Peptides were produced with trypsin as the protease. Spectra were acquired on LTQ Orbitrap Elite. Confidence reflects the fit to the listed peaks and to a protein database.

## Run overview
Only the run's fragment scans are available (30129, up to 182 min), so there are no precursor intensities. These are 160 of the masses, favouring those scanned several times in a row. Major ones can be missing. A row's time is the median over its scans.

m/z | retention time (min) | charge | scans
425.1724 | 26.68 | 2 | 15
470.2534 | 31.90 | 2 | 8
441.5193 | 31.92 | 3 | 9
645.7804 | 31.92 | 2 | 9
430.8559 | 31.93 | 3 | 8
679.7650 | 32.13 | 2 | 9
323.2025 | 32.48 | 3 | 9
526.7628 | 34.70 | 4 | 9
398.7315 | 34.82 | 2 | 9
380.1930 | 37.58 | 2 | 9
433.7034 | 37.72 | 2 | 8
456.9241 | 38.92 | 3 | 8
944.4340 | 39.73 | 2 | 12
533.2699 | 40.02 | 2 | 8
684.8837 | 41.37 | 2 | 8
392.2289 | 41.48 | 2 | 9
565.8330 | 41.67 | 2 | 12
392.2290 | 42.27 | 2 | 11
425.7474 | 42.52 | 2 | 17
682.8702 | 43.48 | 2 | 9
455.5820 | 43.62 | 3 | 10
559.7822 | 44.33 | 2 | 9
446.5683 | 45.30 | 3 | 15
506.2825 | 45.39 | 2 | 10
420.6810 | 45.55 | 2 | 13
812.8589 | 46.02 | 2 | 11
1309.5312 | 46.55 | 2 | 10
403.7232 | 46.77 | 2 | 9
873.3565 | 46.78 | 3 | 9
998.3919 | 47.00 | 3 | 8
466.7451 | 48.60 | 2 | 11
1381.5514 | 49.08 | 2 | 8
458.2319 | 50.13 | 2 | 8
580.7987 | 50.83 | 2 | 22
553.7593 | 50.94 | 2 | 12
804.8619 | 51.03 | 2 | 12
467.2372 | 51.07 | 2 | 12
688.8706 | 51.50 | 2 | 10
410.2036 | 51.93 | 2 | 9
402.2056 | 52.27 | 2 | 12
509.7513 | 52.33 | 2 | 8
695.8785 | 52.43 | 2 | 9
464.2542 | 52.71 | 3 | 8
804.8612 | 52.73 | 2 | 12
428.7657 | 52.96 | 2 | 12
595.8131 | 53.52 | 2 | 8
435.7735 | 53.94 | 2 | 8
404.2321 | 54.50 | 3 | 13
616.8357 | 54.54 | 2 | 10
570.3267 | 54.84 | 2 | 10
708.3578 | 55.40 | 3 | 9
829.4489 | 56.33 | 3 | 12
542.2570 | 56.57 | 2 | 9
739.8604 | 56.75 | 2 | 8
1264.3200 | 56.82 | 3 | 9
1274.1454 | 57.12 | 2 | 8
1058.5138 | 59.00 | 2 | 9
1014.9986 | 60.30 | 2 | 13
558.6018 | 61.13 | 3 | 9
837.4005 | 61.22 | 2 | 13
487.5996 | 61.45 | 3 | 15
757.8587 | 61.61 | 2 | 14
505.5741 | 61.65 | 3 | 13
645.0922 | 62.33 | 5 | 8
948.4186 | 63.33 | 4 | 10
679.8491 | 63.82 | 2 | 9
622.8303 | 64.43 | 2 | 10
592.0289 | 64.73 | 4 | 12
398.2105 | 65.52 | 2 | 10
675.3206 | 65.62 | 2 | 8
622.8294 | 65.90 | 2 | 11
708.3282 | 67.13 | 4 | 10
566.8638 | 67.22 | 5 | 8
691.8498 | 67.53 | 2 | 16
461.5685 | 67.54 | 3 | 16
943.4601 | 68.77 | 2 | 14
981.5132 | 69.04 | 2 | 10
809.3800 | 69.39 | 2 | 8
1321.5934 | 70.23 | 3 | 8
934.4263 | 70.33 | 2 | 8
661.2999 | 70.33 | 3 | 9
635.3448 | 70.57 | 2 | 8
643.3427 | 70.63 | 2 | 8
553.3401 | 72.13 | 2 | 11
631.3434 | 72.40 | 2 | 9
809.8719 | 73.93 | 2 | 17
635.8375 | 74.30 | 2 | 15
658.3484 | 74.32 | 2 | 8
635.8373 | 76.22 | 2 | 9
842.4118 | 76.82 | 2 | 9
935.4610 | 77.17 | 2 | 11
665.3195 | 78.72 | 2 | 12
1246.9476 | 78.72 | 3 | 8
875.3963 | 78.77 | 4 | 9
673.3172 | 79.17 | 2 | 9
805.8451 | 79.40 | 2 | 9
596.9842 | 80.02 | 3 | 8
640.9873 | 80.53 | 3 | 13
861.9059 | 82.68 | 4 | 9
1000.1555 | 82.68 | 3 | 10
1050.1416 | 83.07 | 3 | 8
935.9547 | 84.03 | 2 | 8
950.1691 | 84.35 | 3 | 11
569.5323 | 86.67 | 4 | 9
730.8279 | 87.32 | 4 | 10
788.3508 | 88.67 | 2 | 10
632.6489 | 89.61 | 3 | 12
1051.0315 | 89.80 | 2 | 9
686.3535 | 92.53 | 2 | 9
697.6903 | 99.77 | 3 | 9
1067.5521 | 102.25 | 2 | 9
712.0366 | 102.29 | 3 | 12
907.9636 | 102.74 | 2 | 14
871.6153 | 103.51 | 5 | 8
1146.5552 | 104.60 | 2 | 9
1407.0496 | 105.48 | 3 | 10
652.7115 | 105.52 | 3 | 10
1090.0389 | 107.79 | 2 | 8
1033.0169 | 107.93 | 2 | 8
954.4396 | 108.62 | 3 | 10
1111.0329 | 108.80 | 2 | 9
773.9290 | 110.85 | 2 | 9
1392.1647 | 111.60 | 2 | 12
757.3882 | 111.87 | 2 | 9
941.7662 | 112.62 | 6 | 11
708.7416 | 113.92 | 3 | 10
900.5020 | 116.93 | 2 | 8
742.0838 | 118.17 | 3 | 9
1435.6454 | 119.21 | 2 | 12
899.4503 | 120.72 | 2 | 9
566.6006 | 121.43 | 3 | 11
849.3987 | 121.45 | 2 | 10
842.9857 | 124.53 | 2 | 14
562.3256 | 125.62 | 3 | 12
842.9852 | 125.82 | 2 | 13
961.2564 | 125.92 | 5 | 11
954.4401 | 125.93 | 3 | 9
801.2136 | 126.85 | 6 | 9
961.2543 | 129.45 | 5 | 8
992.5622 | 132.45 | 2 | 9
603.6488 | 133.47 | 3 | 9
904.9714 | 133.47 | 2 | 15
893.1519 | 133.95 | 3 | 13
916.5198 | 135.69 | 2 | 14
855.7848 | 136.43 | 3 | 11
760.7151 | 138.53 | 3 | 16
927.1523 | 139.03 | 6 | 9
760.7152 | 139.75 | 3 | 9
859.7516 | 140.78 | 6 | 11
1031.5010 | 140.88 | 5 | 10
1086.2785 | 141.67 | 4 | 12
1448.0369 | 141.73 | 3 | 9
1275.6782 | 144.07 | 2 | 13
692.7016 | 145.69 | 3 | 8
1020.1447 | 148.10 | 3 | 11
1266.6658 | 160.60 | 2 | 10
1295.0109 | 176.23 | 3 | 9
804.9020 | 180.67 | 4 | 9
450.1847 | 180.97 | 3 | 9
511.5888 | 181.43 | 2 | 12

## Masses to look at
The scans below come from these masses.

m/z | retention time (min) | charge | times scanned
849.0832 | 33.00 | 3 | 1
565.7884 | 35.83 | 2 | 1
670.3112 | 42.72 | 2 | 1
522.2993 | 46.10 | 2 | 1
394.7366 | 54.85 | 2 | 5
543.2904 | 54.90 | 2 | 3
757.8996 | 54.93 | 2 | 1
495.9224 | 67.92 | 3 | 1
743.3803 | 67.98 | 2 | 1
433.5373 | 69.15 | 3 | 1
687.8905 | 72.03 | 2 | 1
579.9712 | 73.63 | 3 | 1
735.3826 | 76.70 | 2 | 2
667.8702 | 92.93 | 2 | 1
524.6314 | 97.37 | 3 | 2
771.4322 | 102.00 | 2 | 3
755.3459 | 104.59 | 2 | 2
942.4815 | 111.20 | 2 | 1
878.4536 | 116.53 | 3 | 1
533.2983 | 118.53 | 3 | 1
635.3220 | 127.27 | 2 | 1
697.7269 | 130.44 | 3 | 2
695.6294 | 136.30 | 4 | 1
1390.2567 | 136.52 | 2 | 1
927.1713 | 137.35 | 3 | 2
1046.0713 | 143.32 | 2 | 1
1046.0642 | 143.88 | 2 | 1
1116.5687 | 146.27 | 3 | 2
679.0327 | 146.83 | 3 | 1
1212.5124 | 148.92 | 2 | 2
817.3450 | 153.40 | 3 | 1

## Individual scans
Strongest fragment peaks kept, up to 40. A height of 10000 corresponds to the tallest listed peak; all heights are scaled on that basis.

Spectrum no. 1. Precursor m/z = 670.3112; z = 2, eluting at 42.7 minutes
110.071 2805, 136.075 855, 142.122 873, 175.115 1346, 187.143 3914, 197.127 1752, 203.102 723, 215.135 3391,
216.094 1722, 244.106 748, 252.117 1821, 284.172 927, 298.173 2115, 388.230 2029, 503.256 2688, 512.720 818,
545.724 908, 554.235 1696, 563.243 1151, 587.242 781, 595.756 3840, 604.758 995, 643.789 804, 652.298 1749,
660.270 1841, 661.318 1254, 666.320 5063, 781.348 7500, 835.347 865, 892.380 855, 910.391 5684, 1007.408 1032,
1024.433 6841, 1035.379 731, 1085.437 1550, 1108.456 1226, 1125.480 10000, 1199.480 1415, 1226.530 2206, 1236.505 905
Matched peaks: 388.23 y3 +NVR, 503.26 y4 +D, 666.32 y5 +Y, 781.35 y6 +D, 910.39 y7 +E, 1024.43 y8 +N, 512.72 y8++, 1125.48 y9 +T, 563.24 y9++, 1226.53 y10 +T, 892.38 y7-H2O, 1007.41 y8-NH3, 1108.46 y9-NH3, 554.24 y9-H2O++, 604.76 y10-H2O++, 197.13 b2-H2O, 298.17 b3-H2O, 187.14 a2, 203.10 internal-TT, 136.08 imm. Y
Assignment: LTTNEDYDNVR, 99%

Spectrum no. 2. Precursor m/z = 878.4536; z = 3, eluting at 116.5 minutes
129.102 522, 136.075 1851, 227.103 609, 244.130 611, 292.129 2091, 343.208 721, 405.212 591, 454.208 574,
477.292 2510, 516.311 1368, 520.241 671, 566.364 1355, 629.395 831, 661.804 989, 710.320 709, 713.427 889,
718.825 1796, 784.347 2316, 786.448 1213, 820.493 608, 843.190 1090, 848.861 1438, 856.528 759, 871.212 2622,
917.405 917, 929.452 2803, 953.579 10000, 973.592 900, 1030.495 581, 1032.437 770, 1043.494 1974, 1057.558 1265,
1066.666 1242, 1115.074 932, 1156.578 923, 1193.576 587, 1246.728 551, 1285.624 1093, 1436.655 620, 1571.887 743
Matched peaks: 516.31 y5, 629.40 y6 +L, 856.53 y8 +NL, 953.58 y9 +P, 477.29 y9++, 1066.67 y10 +L, 1057.56 y19++, 1115.07 y20++ +D, 292.13 b3 +GAY, 405.21 b4 +I, 520.24 b5 +D, 1030.50 b10, 1193.58 b11 +Y, 661.80 b12++ +E, 1436.66 b13 +N, 718.83 b13++, 784.35 b14++ +M, 129.10 y1-H2O, 710.32 b13-NH3++, 136.08 imm. Y
Assignment: GAYIDPNKGNYENMLPNLLGLQAK, 99%

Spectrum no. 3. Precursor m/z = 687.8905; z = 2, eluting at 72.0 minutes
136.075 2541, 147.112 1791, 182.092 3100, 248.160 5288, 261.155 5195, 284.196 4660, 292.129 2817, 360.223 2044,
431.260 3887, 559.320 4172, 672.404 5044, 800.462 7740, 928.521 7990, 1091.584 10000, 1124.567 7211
Matched peaks: 147.11 y1 +K, 261.16 y2 +N, 360.22 y3 +V, 431.26 y4 +A, 559.32 y5 +Q, 672.40 y6 +I, 800.46 y7 +Q, 928.52 y8 +Q, 1091.58 y9 +Y, 284.20 b3 +LGI, 292.13 internal-YQ, 136.08 imm. Y
Assignment: LGIYQQIQAVNK, 99%

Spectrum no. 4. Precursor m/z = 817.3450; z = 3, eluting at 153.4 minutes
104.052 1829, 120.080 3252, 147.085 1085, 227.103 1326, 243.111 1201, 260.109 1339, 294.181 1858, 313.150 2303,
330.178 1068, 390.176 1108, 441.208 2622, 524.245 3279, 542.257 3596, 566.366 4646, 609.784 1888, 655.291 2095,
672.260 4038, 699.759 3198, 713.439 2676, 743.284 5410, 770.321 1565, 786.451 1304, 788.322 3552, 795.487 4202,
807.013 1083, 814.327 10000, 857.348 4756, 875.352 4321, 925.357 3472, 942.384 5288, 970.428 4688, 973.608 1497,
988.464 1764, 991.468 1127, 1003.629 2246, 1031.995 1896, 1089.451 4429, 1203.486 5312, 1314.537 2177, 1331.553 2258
Matched peaks: 294.18 y2 +FK, 672.26 y5 +C[Methylthio]ND, 743.28 y6 +A, 814.33 y7 +A, 942.38 y8 +Q, 1089.45 y9 +F, 1203.49 y10 +N, 1331.55 y11 +Q, 313.15 b3 +[Delta:H(2)C(2)]-TGQ, 441.21 b4 +Q, 542.26 b5 +T, 788.32 b7 +MD, 875.35 b8 +S, 925.36 y8-NH3, 1314.54 y11-NH3, 524.25 b5-H2O, 655.29 b6-H2O, 770.32 b7-H2O, 857.35 b8-H2O, 970.43 b9-H2O, 390.18 internal-QNF, 104.05 imm. M, 120.08 imm. F
Assignment: [Delta:H(2)C(2)]-TGQQTMDSLMQNFQAAC[Methylthio]NDFK, 90%

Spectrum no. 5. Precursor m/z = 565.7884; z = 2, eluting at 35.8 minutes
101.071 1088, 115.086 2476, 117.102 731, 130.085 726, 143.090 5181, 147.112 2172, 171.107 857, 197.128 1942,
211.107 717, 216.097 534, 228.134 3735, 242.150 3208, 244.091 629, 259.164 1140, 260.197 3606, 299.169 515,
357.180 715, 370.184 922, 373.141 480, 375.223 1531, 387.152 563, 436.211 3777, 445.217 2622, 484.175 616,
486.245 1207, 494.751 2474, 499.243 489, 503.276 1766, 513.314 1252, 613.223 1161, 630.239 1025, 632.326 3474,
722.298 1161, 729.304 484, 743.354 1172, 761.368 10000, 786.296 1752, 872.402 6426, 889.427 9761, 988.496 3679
Matched peaks: 147.11 y1 +K, 260.20 y2 +I, 375.22 y3 +D, 632.33 y5 +EQ, 761.37 y6 +E, 889.43 y7 +Q, 445.22 y7++, 988.50 y8 +V, 494.75 y8++, 242.15 b3 +AAV, 130.09 y1-NH3, 743.35 y6-H2O, 872.40 y7-NH3, 436.21 y7-H2O++, 115.09 a2, 216.10 internal-QD-CO, 228.13 internal-VQ, 244.09 internal-QD, 299.17 internal-AVQ, 387.15 internal-QEE, 101.07 imm. Q
Assignment: AAVQEEQDIK, 99%

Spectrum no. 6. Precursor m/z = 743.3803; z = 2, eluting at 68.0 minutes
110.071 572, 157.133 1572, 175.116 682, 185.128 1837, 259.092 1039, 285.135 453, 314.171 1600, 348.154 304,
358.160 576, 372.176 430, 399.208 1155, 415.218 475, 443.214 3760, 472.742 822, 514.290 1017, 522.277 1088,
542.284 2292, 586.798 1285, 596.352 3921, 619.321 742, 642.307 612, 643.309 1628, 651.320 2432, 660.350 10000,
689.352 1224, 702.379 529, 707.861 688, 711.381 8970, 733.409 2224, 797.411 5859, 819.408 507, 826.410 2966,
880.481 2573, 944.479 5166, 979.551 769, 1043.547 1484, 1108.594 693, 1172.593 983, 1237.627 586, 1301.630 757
Matched peaks: 660.35 y5, 797.41 y6 +H, 399.21 y6++, 944.48 y7 +F, 472.74 y7++, 1043.55 y8 +V, 522.28 y8++, 1172.59 y9 +E, 586.80 y9++, 1301.63 y10 +E, 651.32 y10++, 707.86 y11++ +L, 185.13 b2 +AL, 314.17 b3 +E, 443.21 b4 +E, 542.28 b5 +V, 689.35 b6 +F, 826.41 b7 +H, 596.35 y5-CH4SO, 733.41 y6-CH4SO, 880.48 y7-CH4SO, 979.55 y8-CH4SO, 1108.59 y9-CH4SO, 1237.63 y10-CH4SO, 619.32 y10-CH4SO++, 157.13 a2, 415.22 a4, 514.29 a5, 711.38 precursor-CH4SO++, 259.09 internal-EE, 285.14 internal-FH, 358.16 internal-EEV, 372.18 internal-LEE, 110.07 imm. H
Assignment: ALEEVFHPIM[Oxidation]QR, 99%

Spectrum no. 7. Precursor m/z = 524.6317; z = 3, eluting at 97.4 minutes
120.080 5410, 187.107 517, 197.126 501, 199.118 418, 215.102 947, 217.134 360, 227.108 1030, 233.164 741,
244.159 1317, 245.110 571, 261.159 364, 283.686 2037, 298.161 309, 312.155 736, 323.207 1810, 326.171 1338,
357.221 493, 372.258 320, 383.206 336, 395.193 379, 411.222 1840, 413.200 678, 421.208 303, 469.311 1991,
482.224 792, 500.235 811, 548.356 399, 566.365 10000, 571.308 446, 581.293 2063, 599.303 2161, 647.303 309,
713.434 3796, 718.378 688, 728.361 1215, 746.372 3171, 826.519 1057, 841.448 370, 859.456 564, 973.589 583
Matched peaks: 372.26 y3 +KPK, 469.31 y4 +P, 566.37 y5 +P, 283.69 y5++, 713.43 y6 +F, 357.22 y6++, 826.52 y7 +I, 973.59 y8 +F, 326.17 b3 +PEV, 413.20 b4 +S, 500.24 b5 +S, 599.30 b6 +V, 746.37 b7 +F, 859.46 b8 +I, 395.19 b4-H2O, 482.22 b5-H2O, 581.29 b6-H2O, 728.36 b7-H2O, 841.45 b8-H2O, 571.31 a6, 718.38 a7, 187.11 internal-VS, 233.16 internal-FI-CO, 261.16 internal-FI, 323.21 internal-PPK, 421.21 internal-SSVF, 120.08 imm. F
Assignment: PEVSSVFIFPPKPK, 99%

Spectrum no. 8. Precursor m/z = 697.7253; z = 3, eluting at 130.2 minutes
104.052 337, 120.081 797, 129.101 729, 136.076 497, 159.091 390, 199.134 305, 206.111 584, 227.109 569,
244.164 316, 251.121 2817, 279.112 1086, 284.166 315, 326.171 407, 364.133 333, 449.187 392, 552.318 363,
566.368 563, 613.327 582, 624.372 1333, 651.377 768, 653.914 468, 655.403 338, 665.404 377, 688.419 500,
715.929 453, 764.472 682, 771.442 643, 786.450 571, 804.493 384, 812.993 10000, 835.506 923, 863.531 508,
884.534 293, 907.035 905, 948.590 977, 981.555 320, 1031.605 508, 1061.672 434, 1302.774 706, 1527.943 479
Matched peaks: 552.32 y4, 665.40 y5 +I, 835.51 y7 +GI, 948.59 y8 +L, 1061.67 y9 +I, 715.93 y12++ +QQL, 1527.94 y13 +P, 764.47 y13++, 812.99 y14++ +P, 863.53 y15++ +T, 907.04 y16++ +S, 279.11 b2 +MF, 129.10 y1-H2O, 804.49 y14-NH3++, 449.19 b4-H2O, 251.12 a2, 104.05 imm. M, 120.08 imm. F, 136.08 imm. Y
Assignment: MFSTPPQQLILGIIYNKK, 99%

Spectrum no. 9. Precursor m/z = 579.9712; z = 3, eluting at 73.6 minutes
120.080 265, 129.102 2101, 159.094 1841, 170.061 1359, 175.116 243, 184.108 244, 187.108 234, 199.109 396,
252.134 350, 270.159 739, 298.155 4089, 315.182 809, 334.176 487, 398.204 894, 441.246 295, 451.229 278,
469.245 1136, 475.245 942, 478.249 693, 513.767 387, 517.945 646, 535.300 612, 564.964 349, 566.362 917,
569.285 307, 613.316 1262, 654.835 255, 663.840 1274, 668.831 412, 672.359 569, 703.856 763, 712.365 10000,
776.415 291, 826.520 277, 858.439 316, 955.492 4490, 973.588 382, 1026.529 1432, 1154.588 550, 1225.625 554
Matched peaks: 535.30 y4, 672.36 y5 +H, 858.44 y6 +W, 955.49 y7 +P, 478.25 y7++, 1026.53 y8 +A, 513.77 y8++, 1154.59 y9 +Q, 1225.63 y10 +A, 613.32 y10++, 663.84 y11++ +T, 475.25 y12+++ +P, 776.42 y13++ +K, 517.95 y13+++, 315.18 b2 +WK, 569.29 y9-NH3++, 654.84 y11-H2O++, 703.86 y12-NH3++, 298.16 b2-NH3, 199.11 internal-PT, 398.20 internal-PTAQ, 120.08 imm. F, 159.09 imm. W
Assignment: WKPTAQAPWHNVFR, 99%

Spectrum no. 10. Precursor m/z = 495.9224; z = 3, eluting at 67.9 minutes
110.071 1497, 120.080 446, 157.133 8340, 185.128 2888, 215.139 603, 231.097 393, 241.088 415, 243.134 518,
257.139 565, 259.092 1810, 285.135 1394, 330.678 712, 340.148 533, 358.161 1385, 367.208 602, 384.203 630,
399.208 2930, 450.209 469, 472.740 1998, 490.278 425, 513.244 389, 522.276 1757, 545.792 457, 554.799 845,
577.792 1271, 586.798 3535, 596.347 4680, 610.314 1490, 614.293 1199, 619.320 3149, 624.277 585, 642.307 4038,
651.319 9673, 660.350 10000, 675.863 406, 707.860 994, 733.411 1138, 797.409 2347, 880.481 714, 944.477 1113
Same neutral mass as scan 6, in a different charge state and at about the same time. The peaks in common include that scan's y6, y6++, y7, y7++, y8++, y9++, y10++ and y11++.
Matched peaks: 450.21 y3 +M[Oxidation]QR, 660.35 y5 +PI, 330.68 y5++, 797.41 y6 +H, 399.21 y6++, 944.48 y7 +F, 472.74 y7++, 522.28 y8++ +V, 586.80 y9++ +E, 651.32 y10++ +E, 707.86 y11++ +L, 185.13 b2 +AL, 596.35 y5-CH4SO, 733.41 y6-CH4SO, 367.21 y6-CH4SO++, 880.48 y7-CH4SO, 490.28 y8-CH4SO++, 554.80 y9-CH4SO++, 577.79 y9-H2O++, 619.32 y10-CH4SO++, 642.31 y10-H2O++, 675.86 y11-CH4SO++, 157.13 a2, 215.14 internal-LE-CO, 231.10 internal-EE-CO, 243.13 internal-LE, 257.14 internal-FH-CO, 259.09 internal-EE, 285.14 internal-FH, 340.15 internal-EEV-H2O, 358.16 internal-EEV, 384.20 internal-VFH, 513.24 internal-EVFH, 110.07 imm. H, 120.08 imm. F
Assignment: ALEEVFHPIM[Oxidation]QR, 99%

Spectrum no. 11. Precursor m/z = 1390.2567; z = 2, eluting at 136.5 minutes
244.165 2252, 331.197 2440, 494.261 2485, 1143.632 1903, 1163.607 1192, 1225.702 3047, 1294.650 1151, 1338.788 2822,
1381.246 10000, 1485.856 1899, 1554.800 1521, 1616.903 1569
Matched peaks: 244.17 y2 +PK, 331.20 y3 +S, 494.26 y4 +Y, 1163.61 y10, 1294.65 y11 +M, 1554.80 y13 +LF, 1225.70 b10, 1338.79 b11 +L, 1485.86 b12 +F, 1616.90 b13 +M, 1143.63 b19++, 1381.25 precursor-H2O++
Assignment: FRPQLQTQLILFMSLNQNIYSPK, 90%

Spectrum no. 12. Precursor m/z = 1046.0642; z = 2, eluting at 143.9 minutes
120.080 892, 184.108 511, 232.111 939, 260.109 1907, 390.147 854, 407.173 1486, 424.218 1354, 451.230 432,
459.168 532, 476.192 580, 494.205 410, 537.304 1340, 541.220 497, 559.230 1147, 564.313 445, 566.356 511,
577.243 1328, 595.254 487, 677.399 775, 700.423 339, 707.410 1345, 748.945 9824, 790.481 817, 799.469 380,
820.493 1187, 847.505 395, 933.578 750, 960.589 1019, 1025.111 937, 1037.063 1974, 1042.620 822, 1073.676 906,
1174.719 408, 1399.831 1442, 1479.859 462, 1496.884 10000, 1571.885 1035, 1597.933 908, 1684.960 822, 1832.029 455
Matched peaks: 424.22 y3 +YNK, 537.30 y4 +I, 707.41 y6 +GI, 820.49 y7 +L, 933.58 y8 +I, 1174.72 y10 +QL, 1399.83 y12 +PQ, 700.42 y12++, 1496.88 y13 +P, 748.95 y13++, 1597.93 y14 +T, 799.47 y14++, 1684.96 y15 +S, 1832.03 y16 +F, 260.11 b2 +QM, 407.17 b3 +F, 494.21 b4 +S, 595.25 b5 +T, 1479.86 y13-NH3, 390.15 b3-NH3, 476.19 b4-H2O, 577.24 b5-H2O, 232.11 a2, 1037.06 precursor-H2O++, 451.23 internal-PPQQ, 564.31 internal-PPQQL, 677.40 internal-PPQQLI, 120.08 imm. F
Assignment: QMFSTPPQQLILGIIYNK, 99%

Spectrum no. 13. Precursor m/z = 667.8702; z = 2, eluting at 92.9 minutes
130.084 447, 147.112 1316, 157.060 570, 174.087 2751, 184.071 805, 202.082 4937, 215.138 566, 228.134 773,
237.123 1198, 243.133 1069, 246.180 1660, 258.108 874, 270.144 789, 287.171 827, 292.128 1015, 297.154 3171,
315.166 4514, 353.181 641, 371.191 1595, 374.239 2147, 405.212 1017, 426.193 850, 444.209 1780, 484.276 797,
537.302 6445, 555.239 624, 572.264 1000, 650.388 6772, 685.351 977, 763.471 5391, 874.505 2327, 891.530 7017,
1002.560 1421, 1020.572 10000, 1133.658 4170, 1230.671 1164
Matched peaks: 147.11 y1 +K, 246.18 y2 +V, 374.24 y3 +Q, 537.30 y4 +Y, 650.39 y5 +I, 763.47 y6 +I, 891.53 y7 +Q, 1020.57 y8 +E, 1133.66 y9 +L, 202.08 b2 +NS, 315.17 b3 +L, 444.21 b4 +E, 572.26 b5 +Q, 685.35 b6 +I, 130.08 y1-NH3, 874.51 y7-NH3, 1002.56 y8-H2O, 184.07 b2-H2O, 297.15 b3-H2O, 426.19 b4-H2O, 555.24 b5-NH3, 174.09 a2, 287.17 a3, 215.14 internal-LE-CO, 228.13 internal-QV, 243.13 internal-LE, 258.11 internal-EQ, 292.13 internal-YQ, 353.18 internal-LEQ-H2O, 371.19 internal-LEQ, 405.21 internal-IYQ, 484.28 internal-LEQI
Assignment: NSLEQIIYQVK, 99%

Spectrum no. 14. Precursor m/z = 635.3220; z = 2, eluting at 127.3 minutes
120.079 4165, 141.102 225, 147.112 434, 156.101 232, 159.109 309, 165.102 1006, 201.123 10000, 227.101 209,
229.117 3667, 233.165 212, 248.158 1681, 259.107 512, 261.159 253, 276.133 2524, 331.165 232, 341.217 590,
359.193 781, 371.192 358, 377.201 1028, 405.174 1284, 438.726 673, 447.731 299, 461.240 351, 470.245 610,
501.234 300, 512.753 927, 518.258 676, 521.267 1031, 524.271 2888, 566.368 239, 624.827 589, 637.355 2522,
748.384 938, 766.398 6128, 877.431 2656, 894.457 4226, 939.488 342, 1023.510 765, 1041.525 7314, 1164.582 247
Matched peaks: 147.11 y1 +K, 248.16 y2 +T, 377.20 y3 +E, 524.27 y4 +F, 637.36 y5 +I, 766.40 y6 +E, 894.46 y7 +Q, 447.73 y7++, 1041.53 y8 +F, 521.27 y8++, 229.12 b2 +DI, 359.19 y3-H2O, 748.38 y6-H2O, 877.43 y7-NH3, 438.73 y7-H2O++, 1023.51 y8-H2O, 512.75 y8-NH3++, 201.12 a2, 233.17 internal-IF-CO, 261.16 internal-IF, 276.13 internal-FQ, 371.19 internal-QEI, 405.17 internal-FQE, 518.26 internal-IFQE, 120.08 imm. F
Assignment: DIFQEIFETK, 99%

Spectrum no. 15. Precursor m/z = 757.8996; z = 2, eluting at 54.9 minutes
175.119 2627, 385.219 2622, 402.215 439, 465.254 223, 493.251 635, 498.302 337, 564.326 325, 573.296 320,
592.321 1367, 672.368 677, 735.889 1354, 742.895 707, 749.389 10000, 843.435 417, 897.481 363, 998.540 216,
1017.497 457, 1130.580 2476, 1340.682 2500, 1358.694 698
Matched peaks: 175.12 y1 +R, 843.44 y7, 1017.50 y9 +SS, 1130.58 y10 +L, 1358.69 y12 +LD, 385.22 b3 +RLD, 498.30 b4 +L, 672.37 b6 +SS, 897.48 b8 +PQ, 1340.68 b12, 749.39 precursor-NH3++
Assignment: RLDLSSPQTNLDR, 99%

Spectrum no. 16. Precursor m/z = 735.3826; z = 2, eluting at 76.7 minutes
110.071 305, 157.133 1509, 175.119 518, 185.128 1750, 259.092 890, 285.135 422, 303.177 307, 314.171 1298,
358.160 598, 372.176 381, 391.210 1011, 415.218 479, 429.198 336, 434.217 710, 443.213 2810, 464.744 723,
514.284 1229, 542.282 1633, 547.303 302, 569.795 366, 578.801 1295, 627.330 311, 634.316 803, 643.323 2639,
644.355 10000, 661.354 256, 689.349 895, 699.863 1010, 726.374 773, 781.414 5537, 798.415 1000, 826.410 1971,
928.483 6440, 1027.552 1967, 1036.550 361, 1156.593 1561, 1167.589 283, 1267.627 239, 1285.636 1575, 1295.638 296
Against scan 10, this peptide measures about 15.99 Da lighter. The peaks in common include that scan's b2. Moved by the same mass, divided by the ion's charge: scan 10's y3 to 434.22, y5 to 644.36, y6 to 781.41, y6++ to 391.21, y7 to 928.48.
Matched peaks: 175.12 y1 +R, 303.18 y2 +Q, 434.22 y3 +M, 547.30 y4 +I, 644.36 y5 +P, 781.41 y6 +H, 391.21 y6++, 928.48 y7 +F, 464.74 y7++, 1027.55 y8 +V, 514.28 y8++, 1156.59 y9 +E, 578.80 y9++, 1285.64 y10 +E, 643.32 y10++, 699.86 y11++ +L, 185.13 b2 +AL, 314.17 b3 +E, 443.21 b4 +E, 542.28 b5 +V, 689.35 b6 +F, 826.41 b7 +H, 1036.55 b9 +PI, 1167.59 b10 +M, 1295.64 b11 +Q, 627.33 y5-NH3, 569.80 y9-H2O++, 1267.63 y10-H2O, 634.32 y10-H2O++, 157.13 a2, 415.22 a4, 661.35 a6, 798.42 a7, 726.37 precursor-H2O++, 259.09 internal-EE, 285.14 internal-FH, 358.16 internal-EEV, 372.18 internal-LEE, 110.07 imm. H
Assignment: ALEEVFHPIMQR, 99%

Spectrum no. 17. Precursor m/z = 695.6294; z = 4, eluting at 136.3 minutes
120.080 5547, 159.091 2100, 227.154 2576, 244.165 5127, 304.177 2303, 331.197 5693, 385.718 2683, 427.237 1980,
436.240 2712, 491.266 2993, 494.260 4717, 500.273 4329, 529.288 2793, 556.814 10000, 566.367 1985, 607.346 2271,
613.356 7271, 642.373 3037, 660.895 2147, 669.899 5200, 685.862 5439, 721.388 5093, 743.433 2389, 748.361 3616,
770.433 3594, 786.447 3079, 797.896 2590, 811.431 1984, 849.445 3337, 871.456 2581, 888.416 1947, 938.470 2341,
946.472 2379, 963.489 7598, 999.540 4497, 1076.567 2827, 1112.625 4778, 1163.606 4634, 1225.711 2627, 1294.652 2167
Same neutral mass as scan 11, in a different charge state and at about the same time. Recurring here: scan 11's b10, y2, y3, y4, y10 and y11.
Matched peaks: 244.17 y2 +PK, 331.20 y3 +S, 494.26 y4 +Y, 607.35 y5 +I, 721.39 y6 +N, 849.45 y7 +Q, 963.49 y8 +N, 1076.57 y9 +L, 1163.61 y10 +S, 1294.65 y11 +M, 304.18 b2 +FR, 529.29 b4 +PQ, 642.37 b5 +L, 770.43 b6 +Q, 385.72 b6++, 436.24 b7++ +T, 999.54 b8 +Q, 500.27 b8++, 1112.63 b9 +L, 556.81 b9++, 1225.71 b10 +I, 613.36 b10++, 669.90 b11++ +L, 743.43 b12++ +F, 946.47 y8-NH3, 427.24 b7-H2O++, 491.27 b8-H2O++, 660.90 b11-H2O++, 120.08 imm. F
Assignment: FRPQLQTQLILFMSLNQNIYSPK, 99%

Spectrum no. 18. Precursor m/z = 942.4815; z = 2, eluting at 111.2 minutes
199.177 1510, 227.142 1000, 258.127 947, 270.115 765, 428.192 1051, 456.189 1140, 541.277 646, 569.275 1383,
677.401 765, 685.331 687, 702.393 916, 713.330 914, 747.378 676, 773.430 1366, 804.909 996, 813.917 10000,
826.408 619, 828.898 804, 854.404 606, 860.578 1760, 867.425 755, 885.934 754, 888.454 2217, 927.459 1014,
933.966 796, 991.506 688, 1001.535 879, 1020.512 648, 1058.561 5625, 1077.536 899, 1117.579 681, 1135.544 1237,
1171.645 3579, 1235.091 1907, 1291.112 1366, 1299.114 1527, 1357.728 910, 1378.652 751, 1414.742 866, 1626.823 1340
Matched peaks: 702.39 y6, 773.43 y7 +A, 888.45 y8 +D, 1001.54 y9 +L, 1058.56 y10 +G, 1171.65 y11 +L, 1357.73 y12 +W, 1414.74 y13 +G, 1626.82 y15 +PD, 813.92 y15++, 713.33 b7, 826.41 b8 +L, 804.91 y15-H2O++, 685.33 a7, 933.97 precursor-NH3++, 456.19 internal-PDGW, 569.28 internal-PDGWL
Assignment: SGIPDGWLGLDAGQLTQR, 99%

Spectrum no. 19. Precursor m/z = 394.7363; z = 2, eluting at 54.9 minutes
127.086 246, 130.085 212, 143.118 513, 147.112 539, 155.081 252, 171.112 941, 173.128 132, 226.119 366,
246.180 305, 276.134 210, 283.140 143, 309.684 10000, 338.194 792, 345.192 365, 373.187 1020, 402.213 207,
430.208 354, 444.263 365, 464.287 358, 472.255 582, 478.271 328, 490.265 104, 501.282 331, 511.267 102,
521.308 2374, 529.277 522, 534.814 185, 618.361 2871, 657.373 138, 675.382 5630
Matched peaks: 147.11 y1 +K, 246.18 y2 +V, 464.29 y4 +AF, 521.31 y5 +G, 618.36 y6 +P, 309.68 y6++, 675.38 y7 +G, 338.19 y7++, 171.11 b2 +LG, 130.09 y1-NH3, 143.12 a2, 127.09 internal-GP-CO, 155.08 internal-GP, 226.12 internal-PGA, 276.13 internal-GAF, 283.14 internal-GPGA, 373.19 internal-PGAF, 472.26 internal-PGAFV
Assignment: LGPGAFVK, 99%

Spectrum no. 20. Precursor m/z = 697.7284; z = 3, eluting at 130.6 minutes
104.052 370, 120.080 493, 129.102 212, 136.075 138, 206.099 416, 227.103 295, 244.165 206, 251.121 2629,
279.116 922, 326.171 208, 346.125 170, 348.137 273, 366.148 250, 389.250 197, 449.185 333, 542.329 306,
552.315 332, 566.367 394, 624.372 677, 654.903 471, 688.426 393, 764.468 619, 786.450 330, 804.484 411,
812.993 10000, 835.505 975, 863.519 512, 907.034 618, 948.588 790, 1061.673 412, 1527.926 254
The same precursor as scan 8 and at about the same time. Recurring here: scan 8's y7, y8, y9, y13, y13++, y14++, y15++ and y16++.
Matched peaks: 389.25 y3 +NKK, 552.32 y4 +Y, 835.51 y7 +GII, 948.59 y8 +L, 1061.67 y9 +I, 1527.93 y13, 764.47 y13++, 812.99 y14++ +P, 863.52 y15++ +T, 907.03 y16++ +S, 279.12 b2 +MF, 366.15 b3 +S, 129.10 y1-H2O, 804.48 y14-NH3++, 348.14 b3-H2O, 449.19 b4-H2O, 251.12 a2, 104.05 imm. M, 120.08 imm. F, 136.08 imm. Y
Assignment: MFSTPPQQLILGIIYNKK, 99%

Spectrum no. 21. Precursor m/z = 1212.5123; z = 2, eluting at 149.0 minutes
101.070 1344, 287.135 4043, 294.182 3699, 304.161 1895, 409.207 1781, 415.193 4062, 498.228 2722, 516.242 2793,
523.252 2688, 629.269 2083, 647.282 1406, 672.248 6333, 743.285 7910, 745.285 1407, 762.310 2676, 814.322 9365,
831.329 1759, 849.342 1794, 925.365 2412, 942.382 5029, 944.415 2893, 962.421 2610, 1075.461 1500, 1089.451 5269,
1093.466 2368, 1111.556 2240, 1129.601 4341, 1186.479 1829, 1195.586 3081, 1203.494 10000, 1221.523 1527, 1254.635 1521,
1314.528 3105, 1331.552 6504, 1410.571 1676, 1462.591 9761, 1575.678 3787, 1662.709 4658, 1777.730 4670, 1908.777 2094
Compared with scan 4, the neutral mass is about 26.00 Da lighter. The peaks in common include scan 4's y2, y5, y6, y7, y8, y9, y10 and y11. Moved by the same mass: that scan's b5 to 516.24, b7 to 762.31, b8 to 849.34.
Matched peaks: 294.18 y2 +FK, 409.21 y3 +D, 523.25 y4 +N, 672.25 y5 +C[Methylthio], 743.29 y6 +A, 814.32 y7 +A, 942.38 y8 +Q, 1089.45 y9 +F, 1203.49 y10 +N, 1331.55 y11 +Q, 1462.59 y12 +M, 1575.68 y13 +L, 1662.71 y14 +S, 1777.73 y15 +D, 1908.78 y16 +M, 287.14 b3 +TGQ, 415.19 b4 +Q, 516.24 b5 +T, 647.28 b6 +M, 762.31 b7 +D, 849.34 b8 +S, 962.42 b9 +L, 1093.47 b10 +M, 1221.52 b11 +Q, 1314.53 y11-NH3, 498.23 b5-H2O, 629.27 b6-H2O, 745.29 b7-NH3, 831.33 b8-H2O, 944.42 b9-H2O, 1075.46 b10-H2O, 101.07 imm. Q
Assignment: TGQQTMDSLMQNFQAAC[Methylthio]NDFK, 99%

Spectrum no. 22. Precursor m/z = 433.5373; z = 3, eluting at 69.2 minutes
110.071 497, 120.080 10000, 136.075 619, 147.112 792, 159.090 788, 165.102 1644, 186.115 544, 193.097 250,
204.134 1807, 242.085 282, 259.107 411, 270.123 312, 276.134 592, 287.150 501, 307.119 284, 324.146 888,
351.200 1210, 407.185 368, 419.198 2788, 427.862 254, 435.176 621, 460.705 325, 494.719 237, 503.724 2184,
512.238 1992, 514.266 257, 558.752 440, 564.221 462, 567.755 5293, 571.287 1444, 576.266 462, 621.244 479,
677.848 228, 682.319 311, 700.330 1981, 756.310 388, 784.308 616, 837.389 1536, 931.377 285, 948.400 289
Matched peaks: 147.11 y1 +K, 204.13 y2 +G, 351.20 y3 +F, 514.27 y4 +Y, 571.29 y5 +G, 700.33 y6 +E, 837.39 y7 +H, 419.20 y7++, 512.24 y8++ +W, 576.27 y9++ +Q, 276.13 b2 +FQ, 948.40 b7, 682.32 y6-H2O, 503.72 y8-NH3++, 567.76 y9-NH3++, 259.11 b2-NH3, 931.38 b7-NH3, 427.86 precursor-NH3+++, 324.15 internal-WH, 110.07 imm. H, 120.08 imm. F, 136.08 imm. Y, 159.09 imm. W
Assignment: FQWHEGYFGK, 99%

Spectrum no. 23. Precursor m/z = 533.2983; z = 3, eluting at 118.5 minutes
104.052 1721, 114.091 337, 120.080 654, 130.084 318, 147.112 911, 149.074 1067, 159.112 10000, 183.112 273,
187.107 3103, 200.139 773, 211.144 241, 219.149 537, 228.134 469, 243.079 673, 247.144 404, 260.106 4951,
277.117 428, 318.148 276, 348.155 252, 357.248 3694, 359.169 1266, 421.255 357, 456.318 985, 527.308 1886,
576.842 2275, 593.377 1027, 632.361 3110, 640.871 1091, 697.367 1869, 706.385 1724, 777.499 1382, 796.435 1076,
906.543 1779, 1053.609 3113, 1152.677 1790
Matched peaks: no assignments
Assignment: unknown

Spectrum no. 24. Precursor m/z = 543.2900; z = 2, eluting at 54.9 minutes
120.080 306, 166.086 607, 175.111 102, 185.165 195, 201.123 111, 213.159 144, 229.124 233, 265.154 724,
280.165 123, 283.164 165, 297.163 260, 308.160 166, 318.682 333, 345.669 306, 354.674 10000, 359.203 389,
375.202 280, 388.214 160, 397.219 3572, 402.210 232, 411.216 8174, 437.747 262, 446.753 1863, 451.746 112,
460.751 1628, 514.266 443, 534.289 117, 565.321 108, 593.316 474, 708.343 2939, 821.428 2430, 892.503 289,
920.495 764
Matched peaks: 166.09 y1 +F, 265.15 y2 +V, 359.20 b3 +TTR, 593.32 b5 +PH, 297.16 b5++, 708.34 b6 +D, 354.67 b6++, 821.43 b7 +L, 411.22 b7++, 920.50 b8 +V, 460.75 b8++, 345.67 b6-H2O++, 402.21 b7-H2O++, 451.75 b8-H2O++, 565.32 a5, 892.50 a8, 534.29 precursor-H2O++, 185.17 internal-LV-CO, 213.16 internal-LV, 120.08 imm. F
Assignment: TTRPHDLVF, 99%

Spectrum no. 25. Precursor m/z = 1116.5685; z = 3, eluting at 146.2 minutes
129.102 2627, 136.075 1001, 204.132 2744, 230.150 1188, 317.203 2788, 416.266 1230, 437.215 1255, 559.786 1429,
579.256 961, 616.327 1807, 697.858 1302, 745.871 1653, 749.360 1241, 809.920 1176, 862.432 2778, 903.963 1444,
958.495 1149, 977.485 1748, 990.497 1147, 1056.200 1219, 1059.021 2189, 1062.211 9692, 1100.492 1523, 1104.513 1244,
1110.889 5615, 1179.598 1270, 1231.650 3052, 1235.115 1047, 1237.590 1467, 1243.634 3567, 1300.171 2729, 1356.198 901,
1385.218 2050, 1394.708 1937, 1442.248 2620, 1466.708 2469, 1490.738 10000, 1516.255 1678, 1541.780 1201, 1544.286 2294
Matched peaks: 204.13 y2 +GK, 1237.59 y11, 1490.74 y14 +PGV, 745.87 y14++, 809.92 y15++ +K, 903.96 y17++ +ST, 977.49 y18++ +F, 1059.02 y19++ +Y, 1179.60 y21++ +QI, 1300.17 y23++ +IQ, 1385.22 y25++ +GL, 1442.25 y26++ +N, 1544.29 y28++ +GF, 1062.21 y29+++ +P, 579.26 b5, 749.36 b7 +GL, 862.43 b8 +I, 990.50 b9 +Q, 1231.65 b11 +QI, 1394.71 b12 +Y, 1541.78 b13 +F, 1243.63 b22++, 1466.71 b26++, 1516.26 b27++ +V, 129.10 y1-H2O, 1235.12 b22-NH3++, 1110.89 precursor-NH3+++, 230.15 internal-TK, 136.08 imm. Y
Assignment: YPGFNGLIQQIYFSTKPGVFLDSEDDVIGK, 70%; or PYGFNGLIQQIYFSTKPGVFLDSEDDVIGK, 30%
The peaks leave doubt about the order of one residue pair.

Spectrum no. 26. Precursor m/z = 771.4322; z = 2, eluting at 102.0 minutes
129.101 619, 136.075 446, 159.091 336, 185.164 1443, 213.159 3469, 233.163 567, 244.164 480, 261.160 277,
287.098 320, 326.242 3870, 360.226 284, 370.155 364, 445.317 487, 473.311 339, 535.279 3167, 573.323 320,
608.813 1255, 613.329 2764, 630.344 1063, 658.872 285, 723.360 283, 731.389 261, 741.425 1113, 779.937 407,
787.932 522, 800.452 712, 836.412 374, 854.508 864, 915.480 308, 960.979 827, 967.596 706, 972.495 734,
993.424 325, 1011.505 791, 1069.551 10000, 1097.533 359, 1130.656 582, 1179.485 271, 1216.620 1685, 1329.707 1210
Matched peaks: 573.32 y5, 630.34 y6 +G, 800.45 y8 +GI, 915.48 y9 +D, 972.50 y10 +G, 1069.55 y11 +P, 535.28 y11++, 1216.62 y12 +F, 608.81 y12++, 1329.71 y13 +L, 213.16 b2 +VI, 326.24 b3 +L, 473.31 b4 +F, 129.10 y1-H2O, 185.16 a2, 445.32 a4, 233.16 internal-LF-CO, 261.16 internal-LF
Assignment: VILFPGDGIGPEISK, 99%

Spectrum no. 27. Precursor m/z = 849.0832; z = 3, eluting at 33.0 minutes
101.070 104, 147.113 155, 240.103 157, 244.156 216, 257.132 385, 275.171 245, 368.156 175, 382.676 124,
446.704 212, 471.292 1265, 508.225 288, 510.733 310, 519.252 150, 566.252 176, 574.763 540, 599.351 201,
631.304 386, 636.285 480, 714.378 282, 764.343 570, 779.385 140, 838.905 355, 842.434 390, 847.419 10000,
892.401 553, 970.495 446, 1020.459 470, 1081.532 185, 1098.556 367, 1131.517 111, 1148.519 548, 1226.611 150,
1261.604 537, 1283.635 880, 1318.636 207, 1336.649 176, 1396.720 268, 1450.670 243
Matched peaks: 147.11 y1 +K, 275.17 y2 +Q, 471.29 y4 +PV, 599.35 y5 +Q, 714.38 y6 +D, 842.43 y7 +Q, 970.50 y8 +Q, 1098.56 y9 +Q, 1226.61 y10 +Q, 1283.64 y11 +G, 1396.72 y12 +L, 508.23 b4, 636.29 b5 +Q, 764.34 b6 +Q, 382.68 b6++, 892.40 b7 +Q, 446.70 b7++, 1020.46 b8 +Q, 510.73 b8++, 1148.52 b9 +Q, 574.76 b9++, 1261.60 b10 +L, 631.30 b10++, 1081.53 y9-NH3, 566.25 b9-NH3++, 101.07 imm. Q
Assignment: HNQQQQQQQLGQQQQDQPVQK picked at isotope +1, 99%

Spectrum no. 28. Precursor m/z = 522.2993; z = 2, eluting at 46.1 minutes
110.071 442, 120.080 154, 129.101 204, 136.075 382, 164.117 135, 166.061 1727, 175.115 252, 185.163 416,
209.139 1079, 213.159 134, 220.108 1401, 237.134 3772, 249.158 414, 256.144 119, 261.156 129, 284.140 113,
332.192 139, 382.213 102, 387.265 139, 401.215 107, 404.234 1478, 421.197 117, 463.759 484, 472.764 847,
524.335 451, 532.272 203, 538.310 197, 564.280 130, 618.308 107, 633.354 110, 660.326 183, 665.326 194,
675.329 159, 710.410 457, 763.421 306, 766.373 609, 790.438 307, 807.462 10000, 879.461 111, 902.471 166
Matched peaks: 524.34 y4, 710.41 y5 +W, 807.46 y6 +P, 404.23 y6++, 472.76 y7++ +H, 237.13 b2 +VH, 790.44 y6-NH3, 209.14 a2, 185.16 internal-VL-CO, 213.16 internal-VL, 256.14 internal-PW-CO, 284.14 internal-PW, 421.20 internal-HPW, 633.35 internal-PWHVL, 110.07 imm. H
Assignment: VHPWHVLR, 99%

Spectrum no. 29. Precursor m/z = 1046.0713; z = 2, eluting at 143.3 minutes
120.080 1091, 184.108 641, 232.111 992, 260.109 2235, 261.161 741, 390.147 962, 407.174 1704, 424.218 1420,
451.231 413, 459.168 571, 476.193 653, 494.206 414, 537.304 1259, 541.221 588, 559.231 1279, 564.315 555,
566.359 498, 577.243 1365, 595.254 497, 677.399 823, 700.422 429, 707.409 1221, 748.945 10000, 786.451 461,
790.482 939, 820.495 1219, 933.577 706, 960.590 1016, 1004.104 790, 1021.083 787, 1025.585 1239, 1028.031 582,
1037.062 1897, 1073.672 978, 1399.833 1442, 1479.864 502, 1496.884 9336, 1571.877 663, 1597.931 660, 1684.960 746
The same precursor as scan 12. The peaks in common include scan 12's y7, y8, y12, y12++, y13, y13++, y14 and y15.
Matched peaks: 424.22 y3 +YNK, 537.30 y4 +I, 707.41 y6 +GI, 820.50 y7 +L, 933.58 y8 +I, 1399.83 y12, 700.42 y12++, 1496.88 y13 +P, 748.95 y13++, 1597.93 y14 +T, 1684.96 y15 +S, 260.11 b2 +QM, 407.17 b3 +F, 494.21 b4 +S, 595.25 b5 +T, 1479.86 y13-NH3, 390.15 b3-NH3, 476.19 b4-H2O, 577.24 b5-H2O, 232.11 a2, 1037.06 precursor-H2O++, 451.23 internal-PPQQ, 564.32 internal-PPQQL, 677.40 internal-PPQQLI, 120.08 imm. F
Assignment: QMFSTPPQQLILGIIYNK, 99%

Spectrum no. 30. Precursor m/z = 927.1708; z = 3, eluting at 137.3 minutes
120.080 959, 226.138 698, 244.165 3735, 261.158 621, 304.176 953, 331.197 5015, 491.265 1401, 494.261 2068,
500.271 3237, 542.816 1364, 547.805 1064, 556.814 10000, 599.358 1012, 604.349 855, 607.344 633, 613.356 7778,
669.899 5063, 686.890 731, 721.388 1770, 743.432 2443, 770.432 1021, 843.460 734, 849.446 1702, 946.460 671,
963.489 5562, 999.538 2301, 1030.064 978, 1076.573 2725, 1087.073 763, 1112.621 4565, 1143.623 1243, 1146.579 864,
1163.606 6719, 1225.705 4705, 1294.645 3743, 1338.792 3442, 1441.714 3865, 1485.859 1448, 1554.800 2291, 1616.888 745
Same neutral mass as scan 17, at another charge. The peaks in common include that scan's y4, y5, y6, y7, y8, y9, y10 and y11.
Matched peaks: 244.17 y2 +PK, 331.20 y3 +S, 494.26 y4 +Y, 607.34 y5 +I, 721.39 y6 +N, 849.45 y7 +Q, 963.49 y8 +N, 1076.57 y9 +L, 1163.61 y10 +S, 1294.65 y11 +M, 1441.71 y12 +F, 1554.80 y13 +L, 304.18 b2 +FR, 770.43 b6, 999.54 b8 +TQ, 500.27 b8++, 1112.62 b9 +L, 556.81 b9++, 1225.71 b10 +I, 613.36 b10++, 1338.79 b11 +L, 669.90 b11++, 1485.86 b12 +F, 743.43 b12++, 1616.89 b13 +M, 1030.06 b17++, 1087.07 b18++ +N, 1143.62 b19++ +I, 946.46 y8-NH3, 1146.58 y10-NH3, 491.27 b8-H2O++, 547.81 b9-H2O++, 604.35 b10-H2O++, 843.46 b14-H2O++, 261.16 internal-LF, 120.08 imm. F
Assignment: FRPQLQTQLILFMSLNQNIYSPK, 99%

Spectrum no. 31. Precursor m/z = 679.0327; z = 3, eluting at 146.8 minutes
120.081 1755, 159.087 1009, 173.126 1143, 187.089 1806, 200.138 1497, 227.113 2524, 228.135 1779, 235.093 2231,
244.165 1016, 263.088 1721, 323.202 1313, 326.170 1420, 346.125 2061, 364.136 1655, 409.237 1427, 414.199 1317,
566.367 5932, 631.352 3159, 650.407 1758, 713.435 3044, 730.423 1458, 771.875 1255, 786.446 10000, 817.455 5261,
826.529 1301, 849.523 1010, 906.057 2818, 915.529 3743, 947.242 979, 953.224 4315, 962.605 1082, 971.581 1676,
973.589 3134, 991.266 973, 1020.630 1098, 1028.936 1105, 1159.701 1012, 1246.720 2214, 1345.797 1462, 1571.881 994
Matched peaks: 631.35 y6, 730.42 y7 +V, 817.46 y8 +S, 228.14 b2 +QV, 200.14 a2
Assignment: QVIRSQM[Oxidation]QMVSVGNKGQK picked at isotope +1, 30%; or QVIRSQMQM[Oxidation]VSVGNKGQK picked at isotope +1, 25%
Too few site-determining ions to place the modification firmly.

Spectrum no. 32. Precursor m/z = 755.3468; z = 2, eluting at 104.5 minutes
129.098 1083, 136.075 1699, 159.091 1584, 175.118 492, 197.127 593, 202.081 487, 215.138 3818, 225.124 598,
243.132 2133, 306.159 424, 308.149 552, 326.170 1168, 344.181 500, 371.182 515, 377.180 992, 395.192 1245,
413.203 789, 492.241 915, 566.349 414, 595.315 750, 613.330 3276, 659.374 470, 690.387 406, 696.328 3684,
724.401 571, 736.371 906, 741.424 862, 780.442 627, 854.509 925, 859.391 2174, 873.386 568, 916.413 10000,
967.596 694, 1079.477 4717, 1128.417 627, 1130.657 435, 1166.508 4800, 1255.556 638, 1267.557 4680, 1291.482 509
Matched peaks: 175.12 y1 +R, 306.16 y2 +M, 492.24 y3 +W, 696.33 y5 +GF, 859.39 y6 +Y, 916.41 y7 +G, 1079.48 y8 +Y, 1166.51 y9 +S, 1267.56 y10 +T, 243.13 b2 +EL, 344.18 b3 +T, 225.12 b2-H2O, 326.17 b3-H2O, 413.20 b4-H2O, 215.14 a2, 136.08 imm. Y, 159.09 imm. W
Assignment: ELTSYGYGFWMR, 99%

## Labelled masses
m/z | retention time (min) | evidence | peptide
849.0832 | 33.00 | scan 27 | HNQQQQQQQLGQQQQDQPVQK picked at isotope +1
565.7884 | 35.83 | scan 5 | AAVQEEQDIK
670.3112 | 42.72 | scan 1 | LTTNEDYDNVR
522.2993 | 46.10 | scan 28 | VHPWHVLR
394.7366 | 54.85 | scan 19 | LGPGAFVK
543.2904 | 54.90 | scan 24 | TTRPHDLVF
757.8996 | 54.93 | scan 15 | RLDLSSPQTNLDR
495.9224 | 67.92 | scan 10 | ALEEVFHPIM[Oxidation]QR
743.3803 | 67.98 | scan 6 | ALEEVFHPIM[Oxidation]QR
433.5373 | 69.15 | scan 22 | FQWHEGYFGK
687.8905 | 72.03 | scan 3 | LGIYQQIQAVNK
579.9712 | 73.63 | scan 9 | WKPTAQAPWHNVFR
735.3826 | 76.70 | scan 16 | ALEEVFHPIMQR
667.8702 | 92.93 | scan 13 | NSLEQIIYQVK
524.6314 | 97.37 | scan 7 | PEVSSVFIFPPKPK
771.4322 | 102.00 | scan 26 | VILFPGDGIGPEISK
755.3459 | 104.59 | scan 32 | ELTSYGYGFWMR
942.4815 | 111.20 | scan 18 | SGIPDGWLGLDAGQLTQR
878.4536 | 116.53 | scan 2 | GAYIDPNKGNYENMLPNLLGLQAK
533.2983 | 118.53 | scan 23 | unknown
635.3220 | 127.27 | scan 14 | DIFQEIFETK
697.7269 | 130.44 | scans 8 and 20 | MFSTPPQQLILGIIYNKK
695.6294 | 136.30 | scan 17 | FRPQLQTQLILFMSLNQNIYSPK
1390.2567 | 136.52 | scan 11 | FRPQLQTQLILFMSLNQNIYSPK
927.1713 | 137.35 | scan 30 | FRPQLQTQLILFMSLNQNIYSPK
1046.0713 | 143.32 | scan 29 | QMFSTPPQQLILGIIYNK
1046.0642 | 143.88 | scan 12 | QMFSTPPQQLILGIIYNK
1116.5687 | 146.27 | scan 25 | YPGFNGLIQQIYFSTKPGVFLDSEDDVIGK (uncertain)
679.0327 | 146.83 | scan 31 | QVIRSQM[Oxidation]QMVSVGNKGQK picked at isotope +1 (only a guess)
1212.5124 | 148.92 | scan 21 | TGQQTMDSLMQNFQAAC[Methylthio]NDFK
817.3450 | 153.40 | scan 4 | [Delta:H(2)C(2)]-TGQQTMDSLMQNFQAAC[Methylthio]NDFK